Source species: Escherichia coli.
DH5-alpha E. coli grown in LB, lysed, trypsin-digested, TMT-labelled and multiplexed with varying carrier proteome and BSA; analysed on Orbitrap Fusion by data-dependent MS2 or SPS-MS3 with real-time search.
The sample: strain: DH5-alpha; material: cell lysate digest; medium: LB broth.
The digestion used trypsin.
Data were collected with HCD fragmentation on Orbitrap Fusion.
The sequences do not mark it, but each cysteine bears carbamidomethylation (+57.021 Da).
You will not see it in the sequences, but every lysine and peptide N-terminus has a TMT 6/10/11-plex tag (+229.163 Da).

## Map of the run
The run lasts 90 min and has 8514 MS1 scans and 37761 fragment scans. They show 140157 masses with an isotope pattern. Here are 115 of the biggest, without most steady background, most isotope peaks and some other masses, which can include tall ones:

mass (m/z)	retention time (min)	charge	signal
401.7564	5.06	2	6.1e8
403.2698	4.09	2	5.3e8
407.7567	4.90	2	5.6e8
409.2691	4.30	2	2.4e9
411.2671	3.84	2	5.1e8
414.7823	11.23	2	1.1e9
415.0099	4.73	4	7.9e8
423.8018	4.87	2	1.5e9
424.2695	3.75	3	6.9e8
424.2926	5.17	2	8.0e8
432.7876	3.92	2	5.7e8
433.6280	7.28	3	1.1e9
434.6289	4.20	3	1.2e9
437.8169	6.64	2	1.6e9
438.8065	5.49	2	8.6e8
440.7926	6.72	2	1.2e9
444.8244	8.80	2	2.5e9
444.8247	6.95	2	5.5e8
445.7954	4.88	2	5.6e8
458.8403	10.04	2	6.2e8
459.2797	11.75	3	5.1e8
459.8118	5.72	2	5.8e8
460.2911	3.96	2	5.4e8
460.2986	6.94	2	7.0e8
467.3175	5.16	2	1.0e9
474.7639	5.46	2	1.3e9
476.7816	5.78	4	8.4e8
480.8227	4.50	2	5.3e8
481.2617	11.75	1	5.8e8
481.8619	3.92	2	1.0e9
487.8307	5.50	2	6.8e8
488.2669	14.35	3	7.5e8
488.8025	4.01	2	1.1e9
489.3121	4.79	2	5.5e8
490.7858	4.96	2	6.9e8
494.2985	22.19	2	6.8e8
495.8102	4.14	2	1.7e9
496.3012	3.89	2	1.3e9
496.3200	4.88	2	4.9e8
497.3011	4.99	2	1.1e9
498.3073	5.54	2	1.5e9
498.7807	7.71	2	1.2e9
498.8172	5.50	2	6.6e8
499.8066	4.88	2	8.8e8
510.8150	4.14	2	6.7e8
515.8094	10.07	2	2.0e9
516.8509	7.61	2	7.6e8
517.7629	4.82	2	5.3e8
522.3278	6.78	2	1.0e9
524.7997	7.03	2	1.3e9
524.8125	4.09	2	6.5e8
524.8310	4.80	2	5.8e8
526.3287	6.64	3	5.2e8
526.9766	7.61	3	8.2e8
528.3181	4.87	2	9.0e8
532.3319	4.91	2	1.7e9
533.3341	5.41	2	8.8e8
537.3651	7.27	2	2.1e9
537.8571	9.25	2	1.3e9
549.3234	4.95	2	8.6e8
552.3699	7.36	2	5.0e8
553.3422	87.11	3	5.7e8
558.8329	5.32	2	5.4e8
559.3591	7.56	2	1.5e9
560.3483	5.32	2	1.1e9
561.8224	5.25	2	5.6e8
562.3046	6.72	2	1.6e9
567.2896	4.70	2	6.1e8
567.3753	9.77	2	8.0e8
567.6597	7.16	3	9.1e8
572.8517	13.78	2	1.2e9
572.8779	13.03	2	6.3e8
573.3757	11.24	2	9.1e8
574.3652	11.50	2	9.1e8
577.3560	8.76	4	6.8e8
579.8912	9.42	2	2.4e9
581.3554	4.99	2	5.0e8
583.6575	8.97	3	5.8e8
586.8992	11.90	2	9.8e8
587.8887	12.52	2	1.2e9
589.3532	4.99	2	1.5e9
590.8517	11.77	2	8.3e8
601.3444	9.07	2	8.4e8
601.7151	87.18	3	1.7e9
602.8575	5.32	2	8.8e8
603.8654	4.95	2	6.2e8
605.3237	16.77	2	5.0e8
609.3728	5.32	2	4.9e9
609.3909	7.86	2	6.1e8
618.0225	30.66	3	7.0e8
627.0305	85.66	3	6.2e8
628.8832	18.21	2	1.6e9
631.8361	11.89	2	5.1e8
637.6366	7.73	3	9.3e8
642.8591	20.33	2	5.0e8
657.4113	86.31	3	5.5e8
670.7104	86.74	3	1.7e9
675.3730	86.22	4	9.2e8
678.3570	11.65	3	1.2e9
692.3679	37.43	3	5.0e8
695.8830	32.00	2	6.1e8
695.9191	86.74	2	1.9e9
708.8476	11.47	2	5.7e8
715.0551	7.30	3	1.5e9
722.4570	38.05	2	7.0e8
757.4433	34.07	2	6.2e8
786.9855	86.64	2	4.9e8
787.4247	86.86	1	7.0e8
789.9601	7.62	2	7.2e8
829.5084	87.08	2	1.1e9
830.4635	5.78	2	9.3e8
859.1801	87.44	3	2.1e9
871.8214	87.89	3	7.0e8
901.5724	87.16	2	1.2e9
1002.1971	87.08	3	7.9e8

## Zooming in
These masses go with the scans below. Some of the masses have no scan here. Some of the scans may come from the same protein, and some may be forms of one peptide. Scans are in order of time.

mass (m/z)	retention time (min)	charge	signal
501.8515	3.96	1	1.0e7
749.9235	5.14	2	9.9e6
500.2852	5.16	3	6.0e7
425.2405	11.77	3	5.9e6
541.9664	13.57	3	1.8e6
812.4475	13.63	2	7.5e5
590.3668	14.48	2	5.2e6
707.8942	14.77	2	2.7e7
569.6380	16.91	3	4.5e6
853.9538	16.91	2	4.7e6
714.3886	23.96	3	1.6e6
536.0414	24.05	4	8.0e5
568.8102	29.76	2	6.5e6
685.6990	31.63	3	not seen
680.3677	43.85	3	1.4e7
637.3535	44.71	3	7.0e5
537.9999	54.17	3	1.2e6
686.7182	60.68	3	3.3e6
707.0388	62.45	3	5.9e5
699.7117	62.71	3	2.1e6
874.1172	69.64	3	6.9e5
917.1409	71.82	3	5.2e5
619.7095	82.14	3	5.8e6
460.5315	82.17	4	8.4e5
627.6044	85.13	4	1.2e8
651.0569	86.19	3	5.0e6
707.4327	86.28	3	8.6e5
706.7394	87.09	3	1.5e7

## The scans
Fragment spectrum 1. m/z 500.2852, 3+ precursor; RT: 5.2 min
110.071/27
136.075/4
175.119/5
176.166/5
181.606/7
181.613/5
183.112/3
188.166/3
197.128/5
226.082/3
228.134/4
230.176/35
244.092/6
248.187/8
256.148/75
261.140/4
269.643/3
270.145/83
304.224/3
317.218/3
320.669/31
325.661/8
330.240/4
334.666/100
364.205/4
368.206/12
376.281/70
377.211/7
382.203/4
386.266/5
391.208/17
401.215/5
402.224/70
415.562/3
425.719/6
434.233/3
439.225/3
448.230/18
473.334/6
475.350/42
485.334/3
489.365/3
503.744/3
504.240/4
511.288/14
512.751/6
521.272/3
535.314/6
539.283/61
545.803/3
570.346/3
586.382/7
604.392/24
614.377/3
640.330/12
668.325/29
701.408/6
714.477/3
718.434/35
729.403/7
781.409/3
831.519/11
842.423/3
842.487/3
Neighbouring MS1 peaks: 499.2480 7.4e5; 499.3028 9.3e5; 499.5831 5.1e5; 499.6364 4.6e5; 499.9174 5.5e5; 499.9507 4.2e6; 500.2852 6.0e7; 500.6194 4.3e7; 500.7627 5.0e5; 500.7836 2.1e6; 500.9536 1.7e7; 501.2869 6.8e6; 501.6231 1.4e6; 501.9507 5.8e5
Explained peaks: y1 at 376.281, y2 at 475.350, y3 at 604.392, y4 at 718.434, y5 at 831.519, b2 at 402.224, b3 at 539.283, b3^2 at 270.145, b4 at 668.325, b4^2 at 334.666, b5 at 781.409, b5^2 at 391.208, b6^2 at 448.230, b7^2 at 512.751, y3-H2O at 586.382, y4-NH3 at 701.408, b3-H2O at 521.272, b3-H2O^2 at 261.140, b4-H2O^2 at 325.661, b5-H2O^2 at 382.203, b6-H2O^2 at 439.225, b7-H2O^2 at 503.744, b7-NH3^2 at 504.240, a3 at 511.288, a4 at 640.330, int(NE-H2O) at 226.082, int(LN) at 228.134, int(NE) at 244.092, Imm-H at 110.071
Assignment: GDHELNEVK 99%

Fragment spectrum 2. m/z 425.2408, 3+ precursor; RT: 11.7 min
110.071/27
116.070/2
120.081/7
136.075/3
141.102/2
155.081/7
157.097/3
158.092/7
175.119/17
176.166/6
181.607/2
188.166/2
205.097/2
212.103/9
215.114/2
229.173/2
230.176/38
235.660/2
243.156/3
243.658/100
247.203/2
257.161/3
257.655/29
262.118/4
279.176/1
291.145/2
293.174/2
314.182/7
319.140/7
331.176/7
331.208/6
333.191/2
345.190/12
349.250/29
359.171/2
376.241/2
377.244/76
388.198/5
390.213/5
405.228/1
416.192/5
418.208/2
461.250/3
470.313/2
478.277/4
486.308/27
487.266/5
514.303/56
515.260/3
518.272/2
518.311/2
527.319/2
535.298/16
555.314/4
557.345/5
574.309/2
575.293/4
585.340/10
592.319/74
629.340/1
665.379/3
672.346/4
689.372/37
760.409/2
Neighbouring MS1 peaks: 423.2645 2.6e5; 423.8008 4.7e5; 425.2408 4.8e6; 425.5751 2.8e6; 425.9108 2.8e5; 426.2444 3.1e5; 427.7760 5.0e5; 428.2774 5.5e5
Explained peaks: y1 at 175.119, y3 at 331.208, y4 at 478.277, y5 at 535.298, y6 at 592.319, y7 at 689.372, y7^2 at 345.190, y8 at 760.409, b2^2 at 257.655, b3 at 585.340, b3^2 at 293.174, y1-NH3 at 158.092, y2-NH3 at 257.161, y3-NH3 at 314.182, y4-NH3 at 461.250, y5-NH3 at 518.272, y6-NH3 at 575.293, y7-NH3 at 672.346, int(PG) at 155.081, int(GV) at 157.097, int(GF) at 205.097, int(PGG) at 212.103, int(GGF) at 262.118, int(GGFG) at 319.140, int(PGGF) at 359.171, int(PGGFG) at 416.192, int(PGGFGV) at 515.260, Imm-H at 110.071, Imm-F at 120.081
Assignment: FHAPGGFGVR 99%

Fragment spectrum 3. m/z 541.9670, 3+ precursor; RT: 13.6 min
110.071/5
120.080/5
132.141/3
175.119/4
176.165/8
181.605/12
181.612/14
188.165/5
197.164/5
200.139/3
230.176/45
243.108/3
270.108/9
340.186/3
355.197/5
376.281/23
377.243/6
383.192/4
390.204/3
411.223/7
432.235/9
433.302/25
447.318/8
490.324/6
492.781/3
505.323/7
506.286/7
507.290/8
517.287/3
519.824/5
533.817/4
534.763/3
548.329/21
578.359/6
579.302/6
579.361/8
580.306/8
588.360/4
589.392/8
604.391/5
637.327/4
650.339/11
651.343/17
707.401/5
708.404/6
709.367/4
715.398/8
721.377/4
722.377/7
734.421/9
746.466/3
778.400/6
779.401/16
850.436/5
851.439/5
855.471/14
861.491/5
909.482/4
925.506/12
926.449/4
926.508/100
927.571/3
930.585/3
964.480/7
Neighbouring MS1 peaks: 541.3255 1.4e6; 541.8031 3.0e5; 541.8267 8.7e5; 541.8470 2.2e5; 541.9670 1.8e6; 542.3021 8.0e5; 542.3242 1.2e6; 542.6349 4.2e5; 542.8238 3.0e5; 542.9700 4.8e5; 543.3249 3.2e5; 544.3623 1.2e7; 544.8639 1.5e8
Explained peaks: y1 at 376.281, y2 at 433.302, y3 at 548.329, b2 at 432.235, b3 at 579.302, b4 at 650.339, b5 at 721.377, b6 at 778.400, Imm-F at 120.080
Assignment: SDFAAGANIDGK 99%

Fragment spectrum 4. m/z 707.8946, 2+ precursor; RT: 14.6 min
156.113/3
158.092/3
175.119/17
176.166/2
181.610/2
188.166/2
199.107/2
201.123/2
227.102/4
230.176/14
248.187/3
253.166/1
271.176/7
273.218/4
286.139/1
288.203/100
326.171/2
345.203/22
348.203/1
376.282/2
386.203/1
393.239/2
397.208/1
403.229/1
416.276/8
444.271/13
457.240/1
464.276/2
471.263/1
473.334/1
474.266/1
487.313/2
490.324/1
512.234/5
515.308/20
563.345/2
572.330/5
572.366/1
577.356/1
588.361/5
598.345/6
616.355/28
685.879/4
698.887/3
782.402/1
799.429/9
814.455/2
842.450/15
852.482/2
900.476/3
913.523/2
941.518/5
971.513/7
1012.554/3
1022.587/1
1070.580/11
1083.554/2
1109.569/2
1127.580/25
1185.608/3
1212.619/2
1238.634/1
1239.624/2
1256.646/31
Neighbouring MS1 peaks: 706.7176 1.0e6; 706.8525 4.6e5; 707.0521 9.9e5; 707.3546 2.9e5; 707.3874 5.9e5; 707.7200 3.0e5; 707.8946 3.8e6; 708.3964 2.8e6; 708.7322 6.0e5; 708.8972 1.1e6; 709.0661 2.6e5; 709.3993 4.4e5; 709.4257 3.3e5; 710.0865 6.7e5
Explained peaks: y1 at 175.119, y2 at 288.203, y3 at 403.229, y4 at 474.266, y7 at 799.429, y8 at 900.476, y9 at 971.513, y10 at 1070.580, b1 at 345.203, b2 at 444.271, b3 at 515.308, b4 at 616.355, b6 at 842.450, b7 at 941.518, b8 at 1012.554, b9 at 1127.580, y1-NH3 at 158.092, y2-NH3 at 271.176, y3-NH3 at 386.203, y4-NH3 at 457.240, y7-NH3 at 782.402, b4-H2O at 598.345, b9-H2O at 1109.569, a2 at 416.276, a3 at 487.313, a6 at 814.455, a7 at 913.523, precursor-H2O^2 at 698.887, int(TP) at 199.107, int(PE) at 227.102, int(VAD) at 286.139, int(PEV) at 326.171, int(PEVA) at 397.208, int(PEVAD) at 512.234
Assignment: DVATPEVADIR 99%

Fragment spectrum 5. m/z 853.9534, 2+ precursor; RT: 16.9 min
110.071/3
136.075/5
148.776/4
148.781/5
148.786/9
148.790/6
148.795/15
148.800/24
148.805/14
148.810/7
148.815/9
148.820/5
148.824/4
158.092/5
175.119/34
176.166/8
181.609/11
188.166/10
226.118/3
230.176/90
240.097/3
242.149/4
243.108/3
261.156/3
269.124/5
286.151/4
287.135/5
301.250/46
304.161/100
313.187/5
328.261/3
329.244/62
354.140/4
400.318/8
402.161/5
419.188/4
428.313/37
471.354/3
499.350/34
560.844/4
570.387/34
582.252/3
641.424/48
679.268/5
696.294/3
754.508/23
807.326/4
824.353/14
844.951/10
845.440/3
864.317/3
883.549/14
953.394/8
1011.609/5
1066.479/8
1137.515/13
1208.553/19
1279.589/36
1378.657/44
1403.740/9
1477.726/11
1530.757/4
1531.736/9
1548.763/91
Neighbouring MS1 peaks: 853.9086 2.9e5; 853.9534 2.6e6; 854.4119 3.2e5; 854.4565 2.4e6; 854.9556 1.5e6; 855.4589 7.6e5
Explained peaks: y1 at 175.119, y2 at 304.161, y3 at 419.188, y4 at 582.252, y5 at 696.294, y6 at 824.353, y7 at 953.394, y8 at 1066.479, y9 at 1137.515, y10 at 1208.553, y11 at 1279.589, y12 at 1378.657, b5 at 641.424, b6 at 754.508, b7 at 883.549, b8 at 1011.609, b11 at 1403.740, y1-NH3 at 158.092, y2-H2O at 286.151, y2-NH3 at 287.135, y3-NH3 at 402.161, y5-NH3 at 679.268, y6-NH3 at 807.326, precursor-H2O^2 at 844.951, precursor-NH3^2 at 845.440, int(VAA) at 242.149, int(QN) at 243.108, int(VAAA) at 313.187, Imm-Y at 136.075
Assignment: VVAAAIEQNYDER 99%

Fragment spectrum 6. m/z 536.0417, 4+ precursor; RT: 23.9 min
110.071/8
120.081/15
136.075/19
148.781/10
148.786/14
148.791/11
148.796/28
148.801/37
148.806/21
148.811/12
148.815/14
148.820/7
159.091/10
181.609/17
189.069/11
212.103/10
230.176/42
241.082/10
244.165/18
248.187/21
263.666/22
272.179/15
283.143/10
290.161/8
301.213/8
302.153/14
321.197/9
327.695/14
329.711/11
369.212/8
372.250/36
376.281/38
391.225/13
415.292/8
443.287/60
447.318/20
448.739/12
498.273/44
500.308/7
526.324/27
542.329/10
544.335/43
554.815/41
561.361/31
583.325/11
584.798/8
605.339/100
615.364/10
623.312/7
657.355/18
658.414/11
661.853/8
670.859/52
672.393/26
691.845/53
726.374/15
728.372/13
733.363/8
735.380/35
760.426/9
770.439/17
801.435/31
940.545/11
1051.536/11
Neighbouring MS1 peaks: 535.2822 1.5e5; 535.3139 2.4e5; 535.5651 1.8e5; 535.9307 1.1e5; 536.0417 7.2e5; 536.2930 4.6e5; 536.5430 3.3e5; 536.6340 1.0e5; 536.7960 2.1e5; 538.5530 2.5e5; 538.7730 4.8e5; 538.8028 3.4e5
Explained peaks: y1 at 376.281, y2 at 447.318, y3 at 561.361, y4 at 658.414, y4^2 at 329.711, y6^2 at 448.739, y7^2 at 498.273, y8^2 at 554.815, y9^2 at 605.339, y10^2 at 670.859, y11^2 at 735.380, b1 at 301.213, b2 at 372.250, b3 at 443.287, b4 at 544.335, b5 at 672.393, b6 at 801.435, y4-NH3^2 at 321.197, y10-H2O^2 at 661.853, y11-H2O^2 at 726.374, b4-H2O at 526.324, a3 at 415.292, int(PN) at 212.103, int(PNA) at 283.143
Assignment: AAATQEMTLVDTPNAK + a sodium ion in place of a proton (+21.982 Da) (site open) 90%

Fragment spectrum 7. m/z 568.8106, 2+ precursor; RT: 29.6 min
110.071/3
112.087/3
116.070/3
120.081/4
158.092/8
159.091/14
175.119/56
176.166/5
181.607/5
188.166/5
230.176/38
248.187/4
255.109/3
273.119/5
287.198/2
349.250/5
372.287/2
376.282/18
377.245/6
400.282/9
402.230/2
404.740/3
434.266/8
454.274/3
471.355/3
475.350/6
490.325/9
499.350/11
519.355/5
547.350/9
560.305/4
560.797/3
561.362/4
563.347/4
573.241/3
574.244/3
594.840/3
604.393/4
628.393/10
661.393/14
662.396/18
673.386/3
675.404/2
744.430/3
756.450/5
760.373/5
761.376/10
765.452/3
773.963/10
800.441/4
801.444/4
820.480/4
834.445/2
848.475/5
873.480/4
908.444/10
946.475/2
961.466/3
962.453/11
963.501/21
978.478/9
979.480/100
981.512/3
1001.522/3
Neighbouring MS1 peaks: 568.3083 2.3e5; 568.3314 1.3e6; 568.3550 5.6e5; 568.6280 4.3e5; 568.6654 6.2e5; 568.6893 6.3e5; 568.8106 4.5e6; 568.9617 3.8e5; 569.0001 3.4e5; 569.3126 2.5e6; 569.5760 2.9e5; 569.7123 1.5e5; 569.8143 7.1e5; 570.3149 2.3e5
Explained peaks: y1 at 175.119, y6 at 760.373, b1 at 377.245, b2 at 434.266, b3 at 547.350, b4 at 661.393, y1-NH3 at 158.092, y2-NH3 at 273.119, y4-NH3 at 573.241, a1 at 349.250, a3 at 519.355, precursor-NH3^2 at 560.305, Imm-R-NH3 at 112.087, Imm-F at 120.081, Imm-W at 159.091
Assignment: FGINWDR 95%

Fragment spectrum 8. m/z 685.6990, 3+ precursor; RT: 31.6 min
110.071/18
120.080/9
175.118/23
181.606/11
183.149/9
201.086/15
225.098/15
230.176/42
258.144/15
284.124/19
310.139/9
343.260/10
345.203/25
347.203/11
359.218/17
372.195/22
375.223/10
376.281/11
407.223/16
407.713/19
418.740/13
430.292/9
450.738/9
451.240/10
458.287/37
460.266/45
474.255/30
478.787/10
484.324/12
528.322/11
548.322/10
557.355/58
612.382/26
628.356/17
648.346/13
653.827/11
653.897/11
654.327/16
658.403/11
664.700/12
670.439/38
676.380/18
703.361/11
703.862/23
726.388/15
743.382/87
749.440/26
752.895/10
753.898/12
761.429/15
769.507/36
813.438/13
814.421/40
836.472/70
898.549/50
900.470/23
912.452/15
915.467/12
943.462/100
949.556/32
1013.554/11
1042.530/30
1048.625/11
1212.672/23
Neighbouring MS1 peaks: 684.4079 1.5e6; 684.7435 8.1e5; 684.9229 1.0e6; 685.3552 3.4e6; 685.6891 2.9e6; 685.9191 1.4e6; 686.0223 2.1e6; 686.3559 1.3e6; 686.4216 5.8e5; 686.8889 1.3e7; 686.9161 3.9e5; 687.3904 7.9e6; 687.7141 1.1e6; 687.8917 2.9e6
Explained peaks: y1 at 175.118, y4 at 548.322, y5 at 676.380, y6 at 813.438, y6^2 at 407.223, y7 at 900.470, y7^2 at 450.738, y8 at 1013.554, b2 at 460.266, b4 at 628.356, b5 at 743.382, b6 at 814.421, b7 at 943.462, b8 at 1042.530, y4-CH4SO at 484.324, y5-CH4SO at 612.382, y6-CH4SO at 749.440, y6-CH4SO^2 at 375.223, y7-CH4SO at 836.472, y7-CH4SO^2 at 418.740, y8-CH4SO at 949.556, y9-CH4SO at 1048.625, y11-NH3^2 at 648.346, a7 at 915.467, int(PAD) at 284.124, Imm-H at 110.071, y7^2 iso1 at 451.240
Assignment: ETPADAEVISHQLM[+15.9949]LR 99%

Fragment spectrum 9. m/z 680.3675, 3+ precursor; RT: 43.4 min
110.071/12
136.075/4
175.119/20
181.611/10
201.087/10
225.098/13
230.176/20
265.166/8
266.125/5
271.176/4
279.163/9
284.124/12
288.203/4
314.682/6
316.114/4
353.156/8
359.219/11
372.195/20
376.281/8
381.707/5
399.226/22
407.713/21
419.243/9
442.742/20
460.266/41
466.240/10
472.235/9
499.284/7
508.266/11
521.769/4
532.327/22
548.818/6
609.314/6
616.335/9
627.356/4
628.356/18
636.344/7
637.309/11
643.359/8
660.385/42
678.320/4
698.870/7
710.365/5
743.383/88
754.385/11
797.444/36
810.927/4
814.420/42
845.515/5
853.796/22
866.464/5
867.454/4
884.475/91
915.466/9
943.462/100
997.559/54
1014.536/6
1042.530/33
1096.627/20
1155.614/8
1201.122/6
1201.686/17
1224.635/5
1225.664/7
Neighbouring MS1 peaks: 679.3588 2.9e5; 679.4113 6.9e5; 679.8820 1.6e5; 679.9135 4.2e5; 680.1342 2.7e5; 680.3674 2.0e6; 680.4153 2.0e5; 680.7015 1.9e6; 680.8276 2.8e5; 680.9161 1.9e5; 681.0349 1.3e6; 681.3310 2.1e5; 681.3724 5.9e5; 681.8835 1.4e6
Relative to scan 8, this peptide measures about 15.99 Da lighter. The peaks in common include that scan's b4, b5, b6, b7, b8 and y1. Shifted by that mass, divided by the ion's charge: that scan's y4 to 532.327, y5 to 660.385, y6 to 797.444, y6^2 to 399.226, y7 to 884.475.
Explained peaks: y1 at 175.119, y2 at 288.203, y3 at 419.243, y4 at 532.327, y5 at 660.385, y6 at 797.444, y6^2 at 399.226, y7 at 884.475, y7^2 at 442.742, y8 at 997.559, y8^2 at 499.284, y9 at 1096.627, y9^2 at 548.818, y10 at 1225.664, b4 at 628.356, b5 at 743.383, b6 at 814.420, b7 at 943.462, b8 at 1042.530, b9 at 1155.614, b12^2 at 754.385, b13^2 at 810.927, y2-NH3 at 271.176, y5-NH3 at 643.359, y7-H2O at 866.464, y7-NH3 at 867.454, b10-H2O at 1224.635, a7 at 915.466, a8 at 1014.536, int(AE) at 201.087, int(SH) at 225.098, int(HQ) at 266.125, int(PAD) at 284.124, int(DAE) at 316.114, int(SHQ) at 353.156, int(ISHQ) at 466.240, Imm-H at 110.071
Assignment: ETPADAEVISHQLMLR 99%

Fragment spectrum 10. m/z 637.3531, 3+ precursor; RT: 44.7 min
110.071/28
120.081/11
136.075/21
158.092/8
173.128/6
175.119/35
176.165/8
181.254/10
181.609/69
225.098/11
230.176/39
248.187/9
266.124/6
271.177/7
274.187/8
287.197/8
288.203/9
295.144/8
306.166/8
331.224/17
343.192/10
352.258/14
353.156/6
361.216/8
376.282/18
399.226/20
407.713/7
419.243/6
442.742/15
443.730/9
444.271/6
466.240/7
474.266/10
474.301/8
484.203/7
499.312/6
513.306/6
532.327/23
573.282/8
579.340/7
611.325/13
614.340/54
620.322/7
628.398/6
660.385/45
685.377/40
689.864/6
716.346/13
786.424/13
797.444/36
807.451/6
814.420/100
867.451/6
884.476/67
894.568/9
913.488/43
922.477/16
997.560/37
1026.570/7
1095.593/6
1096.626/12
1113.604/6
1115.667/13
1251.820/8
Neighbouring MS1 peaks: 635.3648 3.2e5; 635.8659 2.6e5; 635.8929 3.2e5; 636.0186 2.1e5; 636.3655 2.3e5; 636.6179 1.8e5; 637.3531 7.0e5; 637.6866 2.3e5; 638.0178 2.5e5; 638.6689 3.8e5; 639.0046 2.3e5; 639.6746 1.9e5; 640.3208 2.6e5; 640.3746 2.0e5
Compared with scan 9, the neutral mass is about 129.04 Da lighter. The peaks in common include scan 9's y4, y5, y6, y6^2, y7, y7^2, y8 and y9. Shifted by that mass: scan 9's b4 to 499.312 (b3 here), b5 to 614.340 (b4 here), b6 to 685.377 (b5 here), b7 to 814.420 (b6 here), b8 to 913.488 (b7 here).
Explained peaks: y1 at 175.119, y2 at 288.203, y3 at 419.243, y4 at 532.327, y5 at 660.385, y6 at 797.444, y6^2 at 399.226, y7 at 884.476, y7^2 at 442.742, y8 at 997.560, y9 at 1096.626, b1 at 331.224, b3 at 499.312, b4 at 614.340, b5 at 685.377, b6 at 814.420, b7 at 913.488, b8 at 1026.570, b9 at 1113.604, b11^2 at 689.864, y1-NH3 at 158.092, y2-NH3 at 271.177, y7-NH3 at 867.451, b9-H2O at 1095.593, a6 at 786.424, int(SH) at 225.098, int(HQ) at 266.124, int(SHQ) at 353.156, int(ISHQ) at 466.240, int(PADAE) at 484.203, Imm-H at 110.071
Assignment: TPADAEVISHQLMLR 99%

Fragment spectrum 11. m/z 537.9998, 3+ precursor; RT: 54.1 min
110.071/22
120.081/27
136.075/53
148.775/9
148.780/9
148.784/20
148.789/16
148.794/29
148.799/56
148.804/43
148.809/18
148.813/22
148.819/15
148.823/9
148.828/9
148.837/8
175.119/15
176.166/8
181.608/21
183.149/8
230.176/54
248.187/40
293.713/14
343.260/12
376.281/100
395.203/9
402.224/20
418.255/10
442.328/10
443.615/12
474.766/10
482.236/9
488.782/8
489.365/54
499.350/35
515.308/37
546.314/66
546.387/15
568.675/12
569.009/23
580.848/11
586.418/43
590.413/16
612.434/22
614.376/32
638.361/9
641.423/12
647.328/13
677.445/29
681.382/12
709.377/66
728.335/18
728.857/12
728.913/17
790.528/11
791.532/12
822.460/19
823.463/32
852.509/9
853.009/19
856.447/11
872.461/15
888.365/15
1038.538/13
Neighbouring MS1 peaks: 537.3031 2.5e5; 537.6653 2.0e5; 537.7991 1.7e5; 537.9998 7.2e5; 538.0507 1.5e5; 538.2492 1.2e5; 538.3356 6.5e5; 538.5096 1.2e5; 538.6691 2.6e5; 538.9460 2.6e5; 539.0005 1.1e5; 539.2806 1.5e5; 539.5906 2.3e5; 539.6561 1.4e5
Explained peaks: y1 at 376.281, y2 at 489.365, y3 at 590.413, y4 at 677.445, y5 at 790.528, b2 at 418.255, b3 at 546.314, b4 at 709.377, b5 at 822.460, a4 at 681.382, Imm-Y at 136.075
Assignment: TSQYLLSTLK 99%

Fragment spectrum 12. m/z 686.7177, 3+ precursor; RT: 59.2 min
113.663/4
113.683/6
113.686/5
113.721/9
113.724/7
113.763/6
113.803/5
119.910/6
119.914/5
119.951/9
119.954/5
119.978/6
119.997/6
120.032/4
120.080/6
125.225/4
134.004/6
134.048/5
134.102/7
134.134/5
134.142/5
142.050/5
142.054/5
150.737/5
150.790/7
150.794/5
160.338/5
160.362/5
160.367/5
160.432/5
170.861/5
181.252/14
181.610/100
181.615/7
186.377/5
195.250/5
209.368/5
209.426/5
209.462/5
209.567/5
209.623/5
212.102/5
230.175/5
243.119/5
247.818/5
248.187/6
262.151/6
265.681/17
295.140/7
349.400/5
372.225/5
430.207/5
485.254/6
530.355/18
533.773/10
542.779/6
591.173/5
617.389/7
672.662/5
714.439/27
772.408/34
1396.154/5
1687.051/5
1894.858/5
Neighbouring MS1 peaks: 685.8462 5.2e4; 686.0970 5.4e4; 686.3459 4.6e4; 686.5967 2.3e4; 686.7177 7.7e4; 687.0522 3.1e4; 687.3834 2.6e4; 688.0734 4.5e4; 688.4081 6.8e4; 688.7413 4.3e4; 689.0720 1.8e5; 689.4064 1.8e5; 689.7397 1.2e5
Explained peaks: y3 at 530.355, y3^2 at 265.681, y4 at 617.389, y5 at 714.439, b5 at 772.408, Imm-F at 120.080
Assignment: INAEDPNTFLPSPGK 90%

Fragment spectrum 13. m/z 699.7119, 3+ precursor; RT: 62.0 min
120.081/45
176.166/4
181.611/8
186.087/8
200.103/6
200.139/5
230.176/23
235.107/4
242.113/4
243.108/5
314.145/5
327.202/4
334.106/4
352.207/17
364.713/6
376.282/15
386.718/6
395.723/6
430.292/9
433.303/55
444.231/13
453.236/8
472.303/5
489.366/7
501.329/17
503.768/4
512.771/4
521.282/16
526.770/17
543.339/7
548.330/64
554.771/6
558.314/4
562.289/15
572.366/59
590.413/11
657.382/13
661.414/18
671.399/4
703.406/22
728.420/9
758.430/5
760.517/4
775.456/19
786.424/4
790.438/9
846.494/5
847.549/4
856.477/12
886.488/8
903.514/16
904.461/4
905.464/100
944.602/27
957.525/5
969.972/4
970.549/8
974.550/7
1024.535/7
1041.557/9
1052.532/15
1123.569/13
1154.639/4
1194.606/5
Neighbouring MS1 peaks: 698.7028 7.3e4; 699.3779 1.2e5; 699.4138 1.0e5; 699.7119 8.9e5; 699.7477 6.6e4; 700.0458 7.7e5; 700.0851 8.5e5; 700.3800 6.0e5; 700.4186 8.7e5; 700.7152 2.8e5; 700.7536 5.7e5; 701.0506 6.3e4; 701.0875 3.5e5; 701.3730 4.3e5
Relative to scan 3, this peptide measures about 473.23 Da heavier. The peaks in common include scan 3's y1, y2 and y3. Moved by the same mass: scan 3's b2 to 905.464 (b7 here), b3 to 1052.532 (b8 here), b4 to 1123.569 (b9 here), b5 to 1194.606 (b10 here).
Explained peaks: y1 at 376.282, y2 at 433.303, y3 at 548.330, y4 at 661.414, y5 at 775.456, y6 at 846.494, y7 at 903.514, y8 at 974.550, b2 at 430.292, b3 at 501.329, b4 at 572.366, b5 at 703.406, b6 at 790.438, b7 at 905.464, b8 at 1052.532, b9 at 1123.569, b10 at 1194.606, y5-NH3 at 758.430, y7-NH3 at 886.488, y8-NH3 at 957.525, a8 at 1024.535, int(AN) at 186.087, int(AAG) at 200.103, int(GAN) at 243.108, int(AGAN) at 314.145, int(MSD) at 334.106, Imm-F at 120.081
Assignment: TVAAMSDFAAGANIDGK 99%

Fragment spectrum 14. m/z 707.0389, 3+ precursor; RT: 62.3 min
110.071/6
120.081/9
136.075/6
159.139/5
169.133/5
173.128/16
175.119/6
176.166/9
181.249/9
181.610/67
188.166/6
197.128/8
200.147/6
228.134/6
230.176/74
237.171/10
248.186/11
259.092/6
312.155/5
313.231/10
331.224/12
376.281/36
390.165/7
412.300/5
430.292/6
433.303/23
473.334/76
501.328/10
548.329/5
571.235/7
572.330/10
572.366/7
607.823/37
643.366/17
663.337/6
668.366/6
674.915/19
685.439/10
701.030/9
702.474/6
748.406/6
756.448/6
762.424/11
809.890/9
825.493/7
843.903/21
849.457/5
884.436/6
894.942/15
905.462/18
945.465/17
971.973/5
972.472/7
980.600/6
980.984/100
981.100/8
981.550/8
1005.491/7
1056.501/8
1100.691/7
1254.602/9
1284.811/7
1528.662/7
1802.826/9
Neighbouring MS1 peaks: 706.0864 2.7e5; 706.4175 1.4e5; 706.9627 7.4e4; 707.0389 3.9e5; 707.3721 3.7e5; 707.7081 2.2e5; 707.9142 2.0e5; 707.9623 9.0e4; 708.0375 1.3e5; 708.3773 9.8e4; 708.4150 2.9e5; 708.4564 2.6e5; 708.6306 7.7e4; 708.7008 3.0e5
Explained peaks: y1 at 376.281, y2 at 433.303, y10^2 at 607.823, y14^2 at 809.890, y16^2 at 894.942, b1 at 331.224, b2 at 430.292, b3 at 501.328, b4 at 572.366, b7 at 905.462, a3 at 473.334, precursor-H2O^3 at 701.030, Imm-F at 120.081
Assignment: TVAAMSDFAAGANIDGK with a sodium ion in place of a proton (+21.982 Da); the site is not settled 40%

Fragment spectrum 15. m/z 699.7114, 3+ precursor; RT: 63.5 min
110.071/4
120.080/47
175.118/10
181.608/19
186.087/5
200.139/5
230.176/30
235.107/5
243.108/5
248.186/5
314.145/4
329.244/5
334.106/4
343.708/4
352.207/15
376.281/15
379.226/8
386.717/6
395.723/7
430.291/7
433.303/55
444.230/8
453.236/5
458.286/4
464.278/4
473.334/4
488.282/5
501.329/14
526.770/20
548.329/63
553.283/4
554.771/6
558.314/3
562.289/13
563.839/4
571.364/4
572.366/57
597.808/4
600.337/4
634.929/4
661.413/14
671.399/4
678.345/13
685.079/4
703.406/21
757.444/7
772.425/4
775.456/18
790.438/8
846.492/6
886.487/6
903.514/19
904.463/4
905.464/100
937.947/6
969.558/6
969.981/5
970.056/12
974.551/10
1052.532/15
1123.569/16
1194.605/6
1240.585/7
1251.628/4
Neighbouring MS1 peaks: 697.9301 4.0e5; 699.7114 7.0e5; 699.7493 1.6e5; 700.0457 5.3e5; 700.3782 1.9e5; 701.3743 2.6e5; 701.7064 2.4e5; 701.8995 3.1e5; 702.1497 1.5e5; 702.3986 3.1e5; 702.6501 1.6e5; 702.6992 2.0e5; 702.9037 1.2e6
The same precursor as scan 13, but 2 min later. Shared peaks include that scan's y1, y2, y3, y4, y5, y6, y7 and y8.
Explained peaks: y1 at 376.281, y2 at 433.303, y3 at 548.329, y4 at 661.413, y5 at 775.456, y6 at 846.492, y7 at 903.514, y8 at 974.551, b2 at 430.291, b3 at 501.329, b4 at 572.366, b5 at 703.406, b6 at 790.438, b7 at 905.464, b8 at 1052.532, b9 at 1123.569, b10 at 1194.605, b11 at 1251.628, y5-H2O at 757.444, y5-H2O^2 at 379.226, y7-NH3 at 886.487, b6-H2O at 772.425, a3 at 473.334, int(AN) at 186.087, int(GAN) at 243.108, int(AGAN) at 314.145, int(MSD) at 334.106, Imm-F at 120.080
Assignment: TVAAMSDFAAGANIDGK 99%

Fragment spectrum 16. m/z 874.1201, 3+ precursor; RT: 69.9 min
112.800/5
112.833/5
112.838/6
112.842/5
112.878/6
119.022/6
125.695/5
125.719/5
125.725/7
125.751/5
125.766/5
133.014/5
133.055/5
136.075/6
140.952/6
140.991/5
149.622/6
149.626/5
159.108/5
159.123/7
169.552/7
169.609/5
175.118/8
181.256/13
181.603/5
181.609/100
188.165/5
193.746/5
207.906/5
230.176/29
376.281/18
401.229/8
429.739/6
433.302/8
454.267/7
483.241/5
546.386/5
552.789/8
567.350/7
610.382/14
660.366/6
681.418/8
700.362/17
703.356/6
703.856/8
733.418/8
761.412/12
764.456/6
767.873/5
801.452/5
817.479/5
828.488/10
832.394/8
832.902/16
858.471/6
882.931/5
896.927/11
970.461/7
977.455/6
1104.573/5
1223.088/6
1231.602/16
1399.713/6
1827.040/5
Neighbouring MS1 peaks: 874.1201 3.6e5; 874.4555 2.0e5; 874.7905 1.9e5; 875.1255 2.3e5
Explained peaks: y1 at 376.281, y2 at 433.302, y3 at 546.386, y5 at 764.456, y10 at 1399.713, y10^2 at 700.362, b2 at 454.267, b3 at 567.350, b5 at 801.452, b5^2 at 401.229, b6 at 858.471, b6^2 at 429.739, b8-H2O at 1104.573, b8-H2O^2 at 552.789, Imm-Y at 136.075
Assignment: SHIYAGYTVPPYYDSMIGK 90%

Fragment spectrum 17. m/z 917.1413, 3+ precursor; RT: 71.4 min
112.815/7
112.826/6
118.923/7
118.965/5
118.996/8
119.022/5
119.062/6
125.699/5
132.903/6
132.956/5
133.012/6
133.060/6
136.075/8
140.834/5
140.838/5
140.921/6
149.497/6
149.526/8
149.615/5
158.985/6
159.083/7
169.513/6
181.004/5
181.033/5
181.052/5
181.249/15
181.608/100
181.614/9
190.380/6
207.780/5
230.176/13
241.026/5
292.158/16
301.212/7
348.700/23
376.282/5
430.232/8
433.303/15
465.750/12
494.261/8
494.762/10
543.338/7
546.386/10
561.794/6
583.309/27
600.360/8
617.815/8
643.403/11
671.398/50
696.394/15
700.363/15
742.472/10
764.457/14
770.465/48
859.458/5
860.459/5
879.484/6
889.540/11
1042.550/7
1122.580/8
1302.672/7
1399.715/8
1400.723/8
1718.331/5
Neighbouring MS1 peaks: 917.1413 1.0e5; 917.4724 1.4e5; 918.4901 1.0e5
Compared with scan 16, the neutral mass is about 129.06 Da heavier. Shared peaks include that scan's y1, y2, y3, y5, y10 and y10^2. Moved by the same mass, divided by the ion's charge: that scan's b5^2 to 465.750 (b6^2 here), b6^2 to 494.261 (b7^2 here).
Explained peaks: y1 at 376.282, y2 at 433.303, y3 at 546.386, y5 at 764.457, y6 at 879.484, y7 at 1042.550, y9 at 1302.672, y10 at 1399.715, y10^2 at 700.363, b3 at 583.309, b3^2 at 292.158, b4 at 696.394, b4^2 at 348.700, b5 at 859.458, b5^2 at 430.232, b6^2 at 465.750, b7^2 at 494.261, Imm-Y at 136.075, b7^2 iso1 at 494.762, b5 iso1 at 860.459, y10 iso1 at 1400.723
Assignment: ESHIYAGYTVPPYYDSMIGK 99%

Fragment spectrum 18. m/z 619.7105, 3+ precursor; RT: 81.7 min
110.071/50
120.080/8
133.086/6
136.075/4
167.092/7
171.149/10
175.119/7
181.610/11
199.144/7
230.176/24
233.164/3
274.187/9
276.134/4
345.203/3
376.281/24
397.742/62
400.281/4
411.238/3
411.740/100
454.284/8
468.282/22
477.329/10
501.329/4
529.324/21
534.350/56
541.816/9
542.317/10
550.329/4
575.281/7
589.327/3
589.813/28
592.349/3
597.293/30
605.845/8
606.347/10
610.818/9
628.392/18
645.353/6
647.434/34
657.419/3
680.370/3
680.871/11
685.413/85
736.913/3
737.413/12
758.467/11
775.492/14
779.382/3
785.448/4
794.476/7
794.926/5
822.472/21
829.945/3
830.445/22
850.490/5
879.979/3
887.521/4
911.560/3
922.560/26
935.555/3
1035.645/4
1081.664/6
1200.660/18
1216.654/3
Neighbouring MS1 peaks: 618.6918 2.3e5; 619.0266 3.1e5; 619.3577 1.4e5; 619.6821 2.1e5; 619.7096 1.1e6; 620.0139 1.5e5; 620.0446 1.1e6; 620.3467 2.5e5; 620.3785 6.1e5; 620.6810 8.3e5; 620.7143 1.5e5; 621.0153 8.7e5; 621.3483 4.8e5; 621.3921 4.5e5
Explained peaks: y1 at 376.281, y2 at 477.329, y3 at 534.350, y4 at 647.434, y5 at 775.492, y6 at 922.560, y7 at 1035.645, b2 at 400.281, b3 at 529.324, b4 at 628.392, b5 at 685.413, b6 at 822.472, b6^2 at 411.740, b7 at 935.555, b7^2 at 468.282, b8^2 at 541.816, b9^2 at 605.845, y5-NH3 at 758.467, a3 at 501.329, a5 at 657.419, a6 at 794.476, int(FQ) at 276.134, Imm-H at 110.071, Imm-F at 120.080, b8^2 iso1 at 542.317, b9^2 iso1 at 606.347
Assignment: GIEVGHIFQLGTK 99%

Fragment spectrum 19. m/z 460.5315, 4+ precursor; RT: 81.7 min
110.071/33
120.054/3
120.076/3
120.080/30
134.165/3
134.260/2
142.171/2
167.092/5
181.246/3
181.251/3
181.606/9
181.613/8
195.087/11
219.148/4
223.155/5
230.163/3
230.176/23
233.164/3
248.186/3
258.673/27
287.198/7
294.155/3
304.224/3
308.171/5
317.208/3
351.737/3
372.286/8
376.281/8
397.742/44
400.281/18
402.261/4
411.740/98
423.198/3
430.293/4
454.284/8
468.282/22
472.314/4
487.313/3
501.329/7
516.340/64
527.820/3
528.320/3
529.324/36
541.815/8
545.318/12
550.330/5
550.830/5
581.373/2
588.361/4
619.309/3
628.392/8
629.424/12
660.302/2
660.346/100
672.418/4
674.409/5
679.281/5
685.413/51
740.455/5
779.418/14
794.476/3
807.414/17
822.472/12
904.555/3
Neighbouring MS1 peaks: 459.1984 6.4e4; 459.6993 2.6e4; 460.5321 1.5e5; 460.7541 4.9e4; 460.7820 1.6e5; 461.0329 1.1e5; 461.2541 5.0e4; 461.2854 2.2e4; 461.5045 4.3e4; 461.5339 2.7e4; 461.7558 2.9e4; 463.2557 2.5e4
Against scan 18, the neutral mass is about 18.01 Da lighter. The peaks in common include scan 18's b3, b4, b5, b6, b6^2, b7^2, b8^2 and y1. Shifted by that mass: that scan's y3 to 516.340, y4 to 629.424, y6 to 904.555.
Explained peaks: y1 at 376.281, y2^2 at 230.163, y3 at 516.340, y3^2 at 258.673, y4 at 629.424, y6 at 904.555, b1 at 287.198, b2 at 400.281, b3 at 529.324, b4 at 628.392, b5 at 685.413, b6 at 822.472, b6^2 at 411.740, b7^2 at 468.282, b8^2 at 541.815, y5-NH3 at 740.455, a2 at 372.286, a3 at 501.329, a6 at 794.476, Imm-H at 110.071, Imm-F at 120.080
Assignment: GIEVGHIFQLGT[-18.0106]K 90%

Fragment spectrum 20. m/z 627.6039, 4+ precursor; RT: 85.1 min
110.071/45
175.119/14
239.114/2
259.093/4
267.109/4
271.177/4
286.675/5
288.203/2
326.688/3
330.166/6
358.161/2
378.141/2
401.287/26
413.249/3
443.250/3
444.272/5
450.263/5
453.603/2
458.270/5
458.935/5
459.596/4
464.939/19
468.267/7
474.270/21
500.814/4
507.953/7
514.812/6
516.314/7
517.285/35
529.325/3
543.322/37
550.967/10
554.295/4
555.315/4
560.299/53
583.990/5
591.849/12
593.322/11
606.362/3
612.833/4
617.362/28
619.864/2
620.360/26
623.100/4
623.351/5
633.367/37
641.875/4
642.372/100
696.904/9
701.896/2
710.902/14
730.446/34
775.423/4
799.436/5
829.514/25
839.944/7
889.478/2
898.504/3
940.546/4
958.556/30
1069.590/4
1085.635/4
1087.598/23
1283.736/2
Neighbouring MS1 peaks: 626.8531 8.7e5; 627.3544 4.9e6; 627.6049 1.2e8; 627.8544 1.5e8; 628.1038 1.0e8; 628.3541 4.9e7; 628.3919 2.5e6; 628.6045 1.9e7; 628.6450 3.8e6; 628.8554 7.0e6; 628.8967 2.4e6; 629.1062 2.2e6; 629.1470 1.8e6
Explained peaks: y1 at 175.119, y2 at 288.203, y3 at 401.287, y4 at 516.314, y5 at 617.362, y6 at 730.446, y7 at 829.514, y8 at 958.556, y9 at 1087.598, y10^2 at 612.833, b3^2 at 286.675, b6^2 at 458.270, b7^2 at 514.812, b8 at 1085.635, b8^2 at 543.322, b9^2 at 591.849, b10 at 1283.736, b10^2 at 642.372, b11^2 at 710.902, b11^3 at 474.270, b12^2 at 775.423, b12^3 at 517.285, b13^2 at 839.944, b13^3 at 560.299, b14^2 at 889.478, b14^3 at 593.322, y2-NH3 at 271.177, y8-H2O at 940.546, y9-H2O at 1069.590, b3-NH3 at 555.315, b4-NH3^2 at 326.688, b5-NH3 at 799.436, b6-NH3 at 898.504, b10-H2O^2 at 633.367, b11-H2O^2 at 701.896, precursor-H2O^4 at 623.100, precursor-NH3^4 at 623.351, int(TH) at 239.114, int(EE) at 259.093, int(HE) at 267.109, int(ITD) at 330.166, int(EEV) at 358.161, int(EVIT) at 443.250, Imm-H at 110.071
Assignment: GERPFVLGPTHEEVITDLIR 99%

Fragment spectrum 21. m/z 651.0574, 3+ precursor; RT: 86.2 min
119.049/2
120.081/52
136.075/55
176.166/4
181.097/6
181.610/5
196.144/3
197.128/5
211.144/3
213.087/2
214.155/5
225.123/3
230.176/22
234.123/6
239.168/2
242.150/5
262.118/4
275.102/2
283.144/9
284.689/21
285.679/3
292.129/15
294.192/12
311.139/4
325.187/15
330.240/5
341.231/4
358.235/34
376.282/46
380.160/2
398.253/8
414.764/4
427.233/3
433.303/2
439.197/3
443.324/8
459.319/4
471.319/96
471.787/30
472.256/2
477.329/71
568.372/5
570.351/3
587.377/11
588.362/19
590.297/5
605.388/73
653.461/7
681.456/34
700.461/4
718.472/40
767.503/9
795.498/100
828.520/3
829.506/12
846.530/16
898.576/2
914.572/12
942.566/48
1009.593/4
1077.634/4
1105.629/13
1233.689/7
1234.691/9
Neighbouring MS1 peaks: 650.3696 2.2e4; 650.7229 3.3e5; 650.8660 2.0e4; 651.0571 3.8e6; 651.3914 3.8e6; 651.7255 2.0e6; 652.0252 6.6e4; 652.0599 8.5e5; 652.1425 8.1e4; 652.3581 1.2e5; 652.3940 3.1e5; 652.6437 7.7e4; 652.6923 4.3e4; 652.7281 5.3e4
Explained peaks: y1 at 376.282, y2 at 477.329, y2^2 at 239.168, y3 at 605.388, y4 at 718.472, y5 at 846.530, y6 at 1009.593, b1 at 358.235, b2 at 471.319, b3 at 568.372, b4 at 681.456, b5 at 795.498, b6 at 942.566, b7 at 1105.629, b8 at 1233.689, y2-H2O at 459.319, y3-H2O at 587.377, y3-NH3 at 588.362, y3-H2O^2 at 294.192, y4-H2O at 700.461, y5-H2O at 828.520, y5-NH3 at 829.506, y5-H2O^2 at 414.764, a1 at 330.240, a2 at 443.324, a4 at 653.461, a5 at 767.503, a6 at 914.572, a7 at 1077.634, int(LP) at 211.144, int(QI-CO) at 214.155, int(NF-CO) at 234.123, int(QI) at 242.150, int(NF) at 262.118, int(YQ) at 292.129, int(PLNF) at 472.256, Imm-F at 120.081, Imm-Y at 136.075, b8 iso1 at 1234.691
Assignment: QLPLNFYQIQTK 99%

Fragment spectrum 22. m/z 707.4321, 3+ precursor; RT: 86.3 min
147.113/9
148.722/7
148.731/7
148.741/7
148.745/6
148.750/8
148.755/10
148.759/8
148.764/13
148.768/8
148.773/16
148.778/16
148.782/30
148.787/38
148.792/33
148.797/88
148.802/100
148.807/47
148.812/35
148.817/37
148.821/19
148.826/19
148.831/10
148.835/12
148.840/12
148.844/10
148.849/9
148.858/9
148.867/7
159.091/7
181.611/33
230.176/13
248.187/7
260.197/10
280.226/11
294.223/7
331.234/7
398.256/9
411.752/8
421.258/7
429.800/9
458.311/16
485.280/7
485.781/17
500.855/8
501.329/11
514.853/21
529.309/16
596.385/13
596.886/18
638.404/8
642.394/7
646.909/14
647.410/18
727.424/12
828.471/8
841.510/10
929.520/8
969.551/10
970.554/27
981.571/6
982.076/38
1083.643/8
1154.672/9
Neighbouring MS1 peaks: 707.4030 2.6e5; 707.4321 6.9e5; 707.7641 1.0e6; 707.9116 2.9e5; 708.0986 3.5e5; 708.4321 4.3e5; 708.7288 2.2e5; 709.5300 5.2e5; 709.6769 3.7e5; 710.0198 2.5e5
Explained peaks: y5 at 529.309, y6 at 642.394, y7 at 828.471, y8 at 929.520, b1^2 at 294.223, b4^2 at 429.800, b5^2 at 458.311, b6^2 at 514.853, b7^2 at 596.385, b8^2 at 646.909, b8-NH3^2 at 638.404, Imm-W at 159.091, b7^2 iso1 at 596.886, b8^2 iso1 at 647.410
Assignment: KLASGLYTWLPTGVR 90%

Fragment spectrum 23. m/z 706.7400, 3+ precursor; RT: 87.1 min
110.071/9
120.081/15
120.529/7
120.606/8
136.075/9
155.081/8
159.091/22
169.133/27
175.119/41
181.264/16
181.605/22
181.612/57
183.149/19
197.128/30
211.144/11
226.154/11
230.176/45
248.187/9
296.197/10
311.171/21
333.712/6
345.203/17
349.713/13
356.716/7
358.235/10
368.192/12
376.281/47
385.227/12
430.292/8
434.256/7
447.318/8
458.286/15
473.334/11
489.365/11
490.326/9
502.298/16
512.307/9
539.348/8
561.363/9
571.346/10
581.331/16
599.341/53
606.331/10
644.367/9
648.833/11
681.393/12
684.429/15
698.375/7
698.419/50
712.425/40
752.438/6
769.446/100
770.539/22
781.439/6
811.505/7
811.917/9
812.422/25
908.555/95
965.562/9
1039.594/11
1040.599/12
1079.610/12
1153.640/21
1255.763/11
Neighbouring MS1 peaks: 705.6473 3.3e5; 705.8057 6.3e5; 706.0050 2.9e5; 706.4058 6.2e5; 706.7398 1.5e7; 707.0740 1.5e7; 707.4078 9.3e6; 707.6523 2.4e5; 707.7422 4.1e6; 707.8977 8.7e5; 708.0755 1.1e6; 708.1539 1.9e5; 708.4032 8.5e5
Explained peaks: y1 at 175.119, y4 at 502.298, y6 at 698.419, y6^2 at 349.713, y7 at 811.505, y8 at 908.555, y9 at 1039.594, y10 at 1153.640, b2 at 358.235, b4 at 512.307, b5 at 599.341, b6 at 712.425, b7 at 769.446, b9 at 965.562, b10 at 1079.610, y6-NH3 at 681.393, b5-H2O at 581.331, a6 at 684.429, int(GP) at 155.081, int(PV-CO) at 169.133, int(PI-CO) at 183.149, int(PV) at 197.128, int(PI) at 211.144, int(PVV) at 296.197, int(PVN) at 311.171, int(GPVN) at 368.192, y9 iso1 at 1040.599
Assignment: AGPGSLGPVNMPIPVVIDR 99%

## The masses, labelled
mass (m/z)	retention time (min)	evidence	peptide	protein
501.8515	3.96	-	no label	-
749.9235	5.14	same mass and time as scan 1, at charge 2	GDHELNEVK	proS
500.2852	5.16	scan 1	GDHELNEVK	proS
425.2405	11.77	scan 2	FHAPGGFGVR	accC
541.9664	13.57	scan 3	SDFAAGANIDGK	proS
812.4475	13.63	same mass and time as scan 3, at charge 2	SDFAAGANIDGK	proS
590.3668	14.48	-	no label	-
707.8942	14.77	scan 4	DVATPEVADIR	proS
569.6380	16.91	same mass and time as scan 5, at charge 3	VVAAAIEQNYDER	proS
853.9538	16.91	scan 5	VVAAAIEQNYDER	proS
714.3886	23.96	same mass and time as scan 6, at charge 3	AAATQEMTLVDTPNAK with a sodium ion in place of a proton (+21.982 Da) (unlocalised)	proS
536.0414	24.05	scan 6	AAATQEMTLVDTPNAK with a sodium ion in place of a proton (+21.982 Da); the site is not settled	proS
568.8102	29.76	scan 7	FGINWDR	proS
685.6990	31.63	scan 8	ETPADAEVISHQLM[+15.9949]LR	proS
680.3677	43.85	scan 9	ETPADAEVISHQLMLR	proS
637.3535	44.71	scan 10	TPADAEVISHQLMLR	proS
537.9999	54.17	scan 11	TSQYLLSTLK	proS
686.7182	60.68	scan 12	INAEDPNTFLPSPGK	accC
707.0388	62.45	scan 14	TVAAMSDFAAGANIDGK with a sodium ion in place of a proton (+21.982 Da) (unlocalised) (only a guess)	proS, if the peptide is right
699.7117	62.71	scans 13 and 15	TVAAMSDFAAGANIDGK	proS
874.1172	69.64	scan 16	SHIYAGYTVPPYYDSMIGK	accC
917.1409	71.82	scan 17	ESHIYAGYTVPPYYDSMIGK	accC
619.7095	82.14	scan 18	GIEVGHIFQLGTK	proS
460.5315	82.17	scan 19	GIEVGHIFQLGT[-18.0106]K	proS
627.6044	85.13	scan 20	GERPFVLGPTHEEVITDLIR	proS
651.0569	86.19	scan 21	QLPLNFYQIQTK	proS
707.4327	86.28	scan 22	KLASGLYTWLPTGVR	proS
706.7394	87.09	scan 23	AGPGSLGPVNMPIPVVIDR	proS

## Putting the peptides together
- Scans 1, 3, 4, 5, 6, 7, 8, 9, 10, 11, 13, 15, 18, 19, 20, 21, 22 and 23: 15 peptides of Proline--tRNA ligase (proS, P16659). These scans cover residues 3-28, 34-48, 100-119, 127-138, 246-261, 300-308, 333-368, 371-388, 408-420 and 451-463 of its 572 residues. Scan 14 may belong here too.
- Scans 2, 12, 16 and 17: 4 peptides of Biotin carboxylase (accC, Q8X9B6). These scans cover residues 339-353, 357-366 and 368-387 of its 449 residues.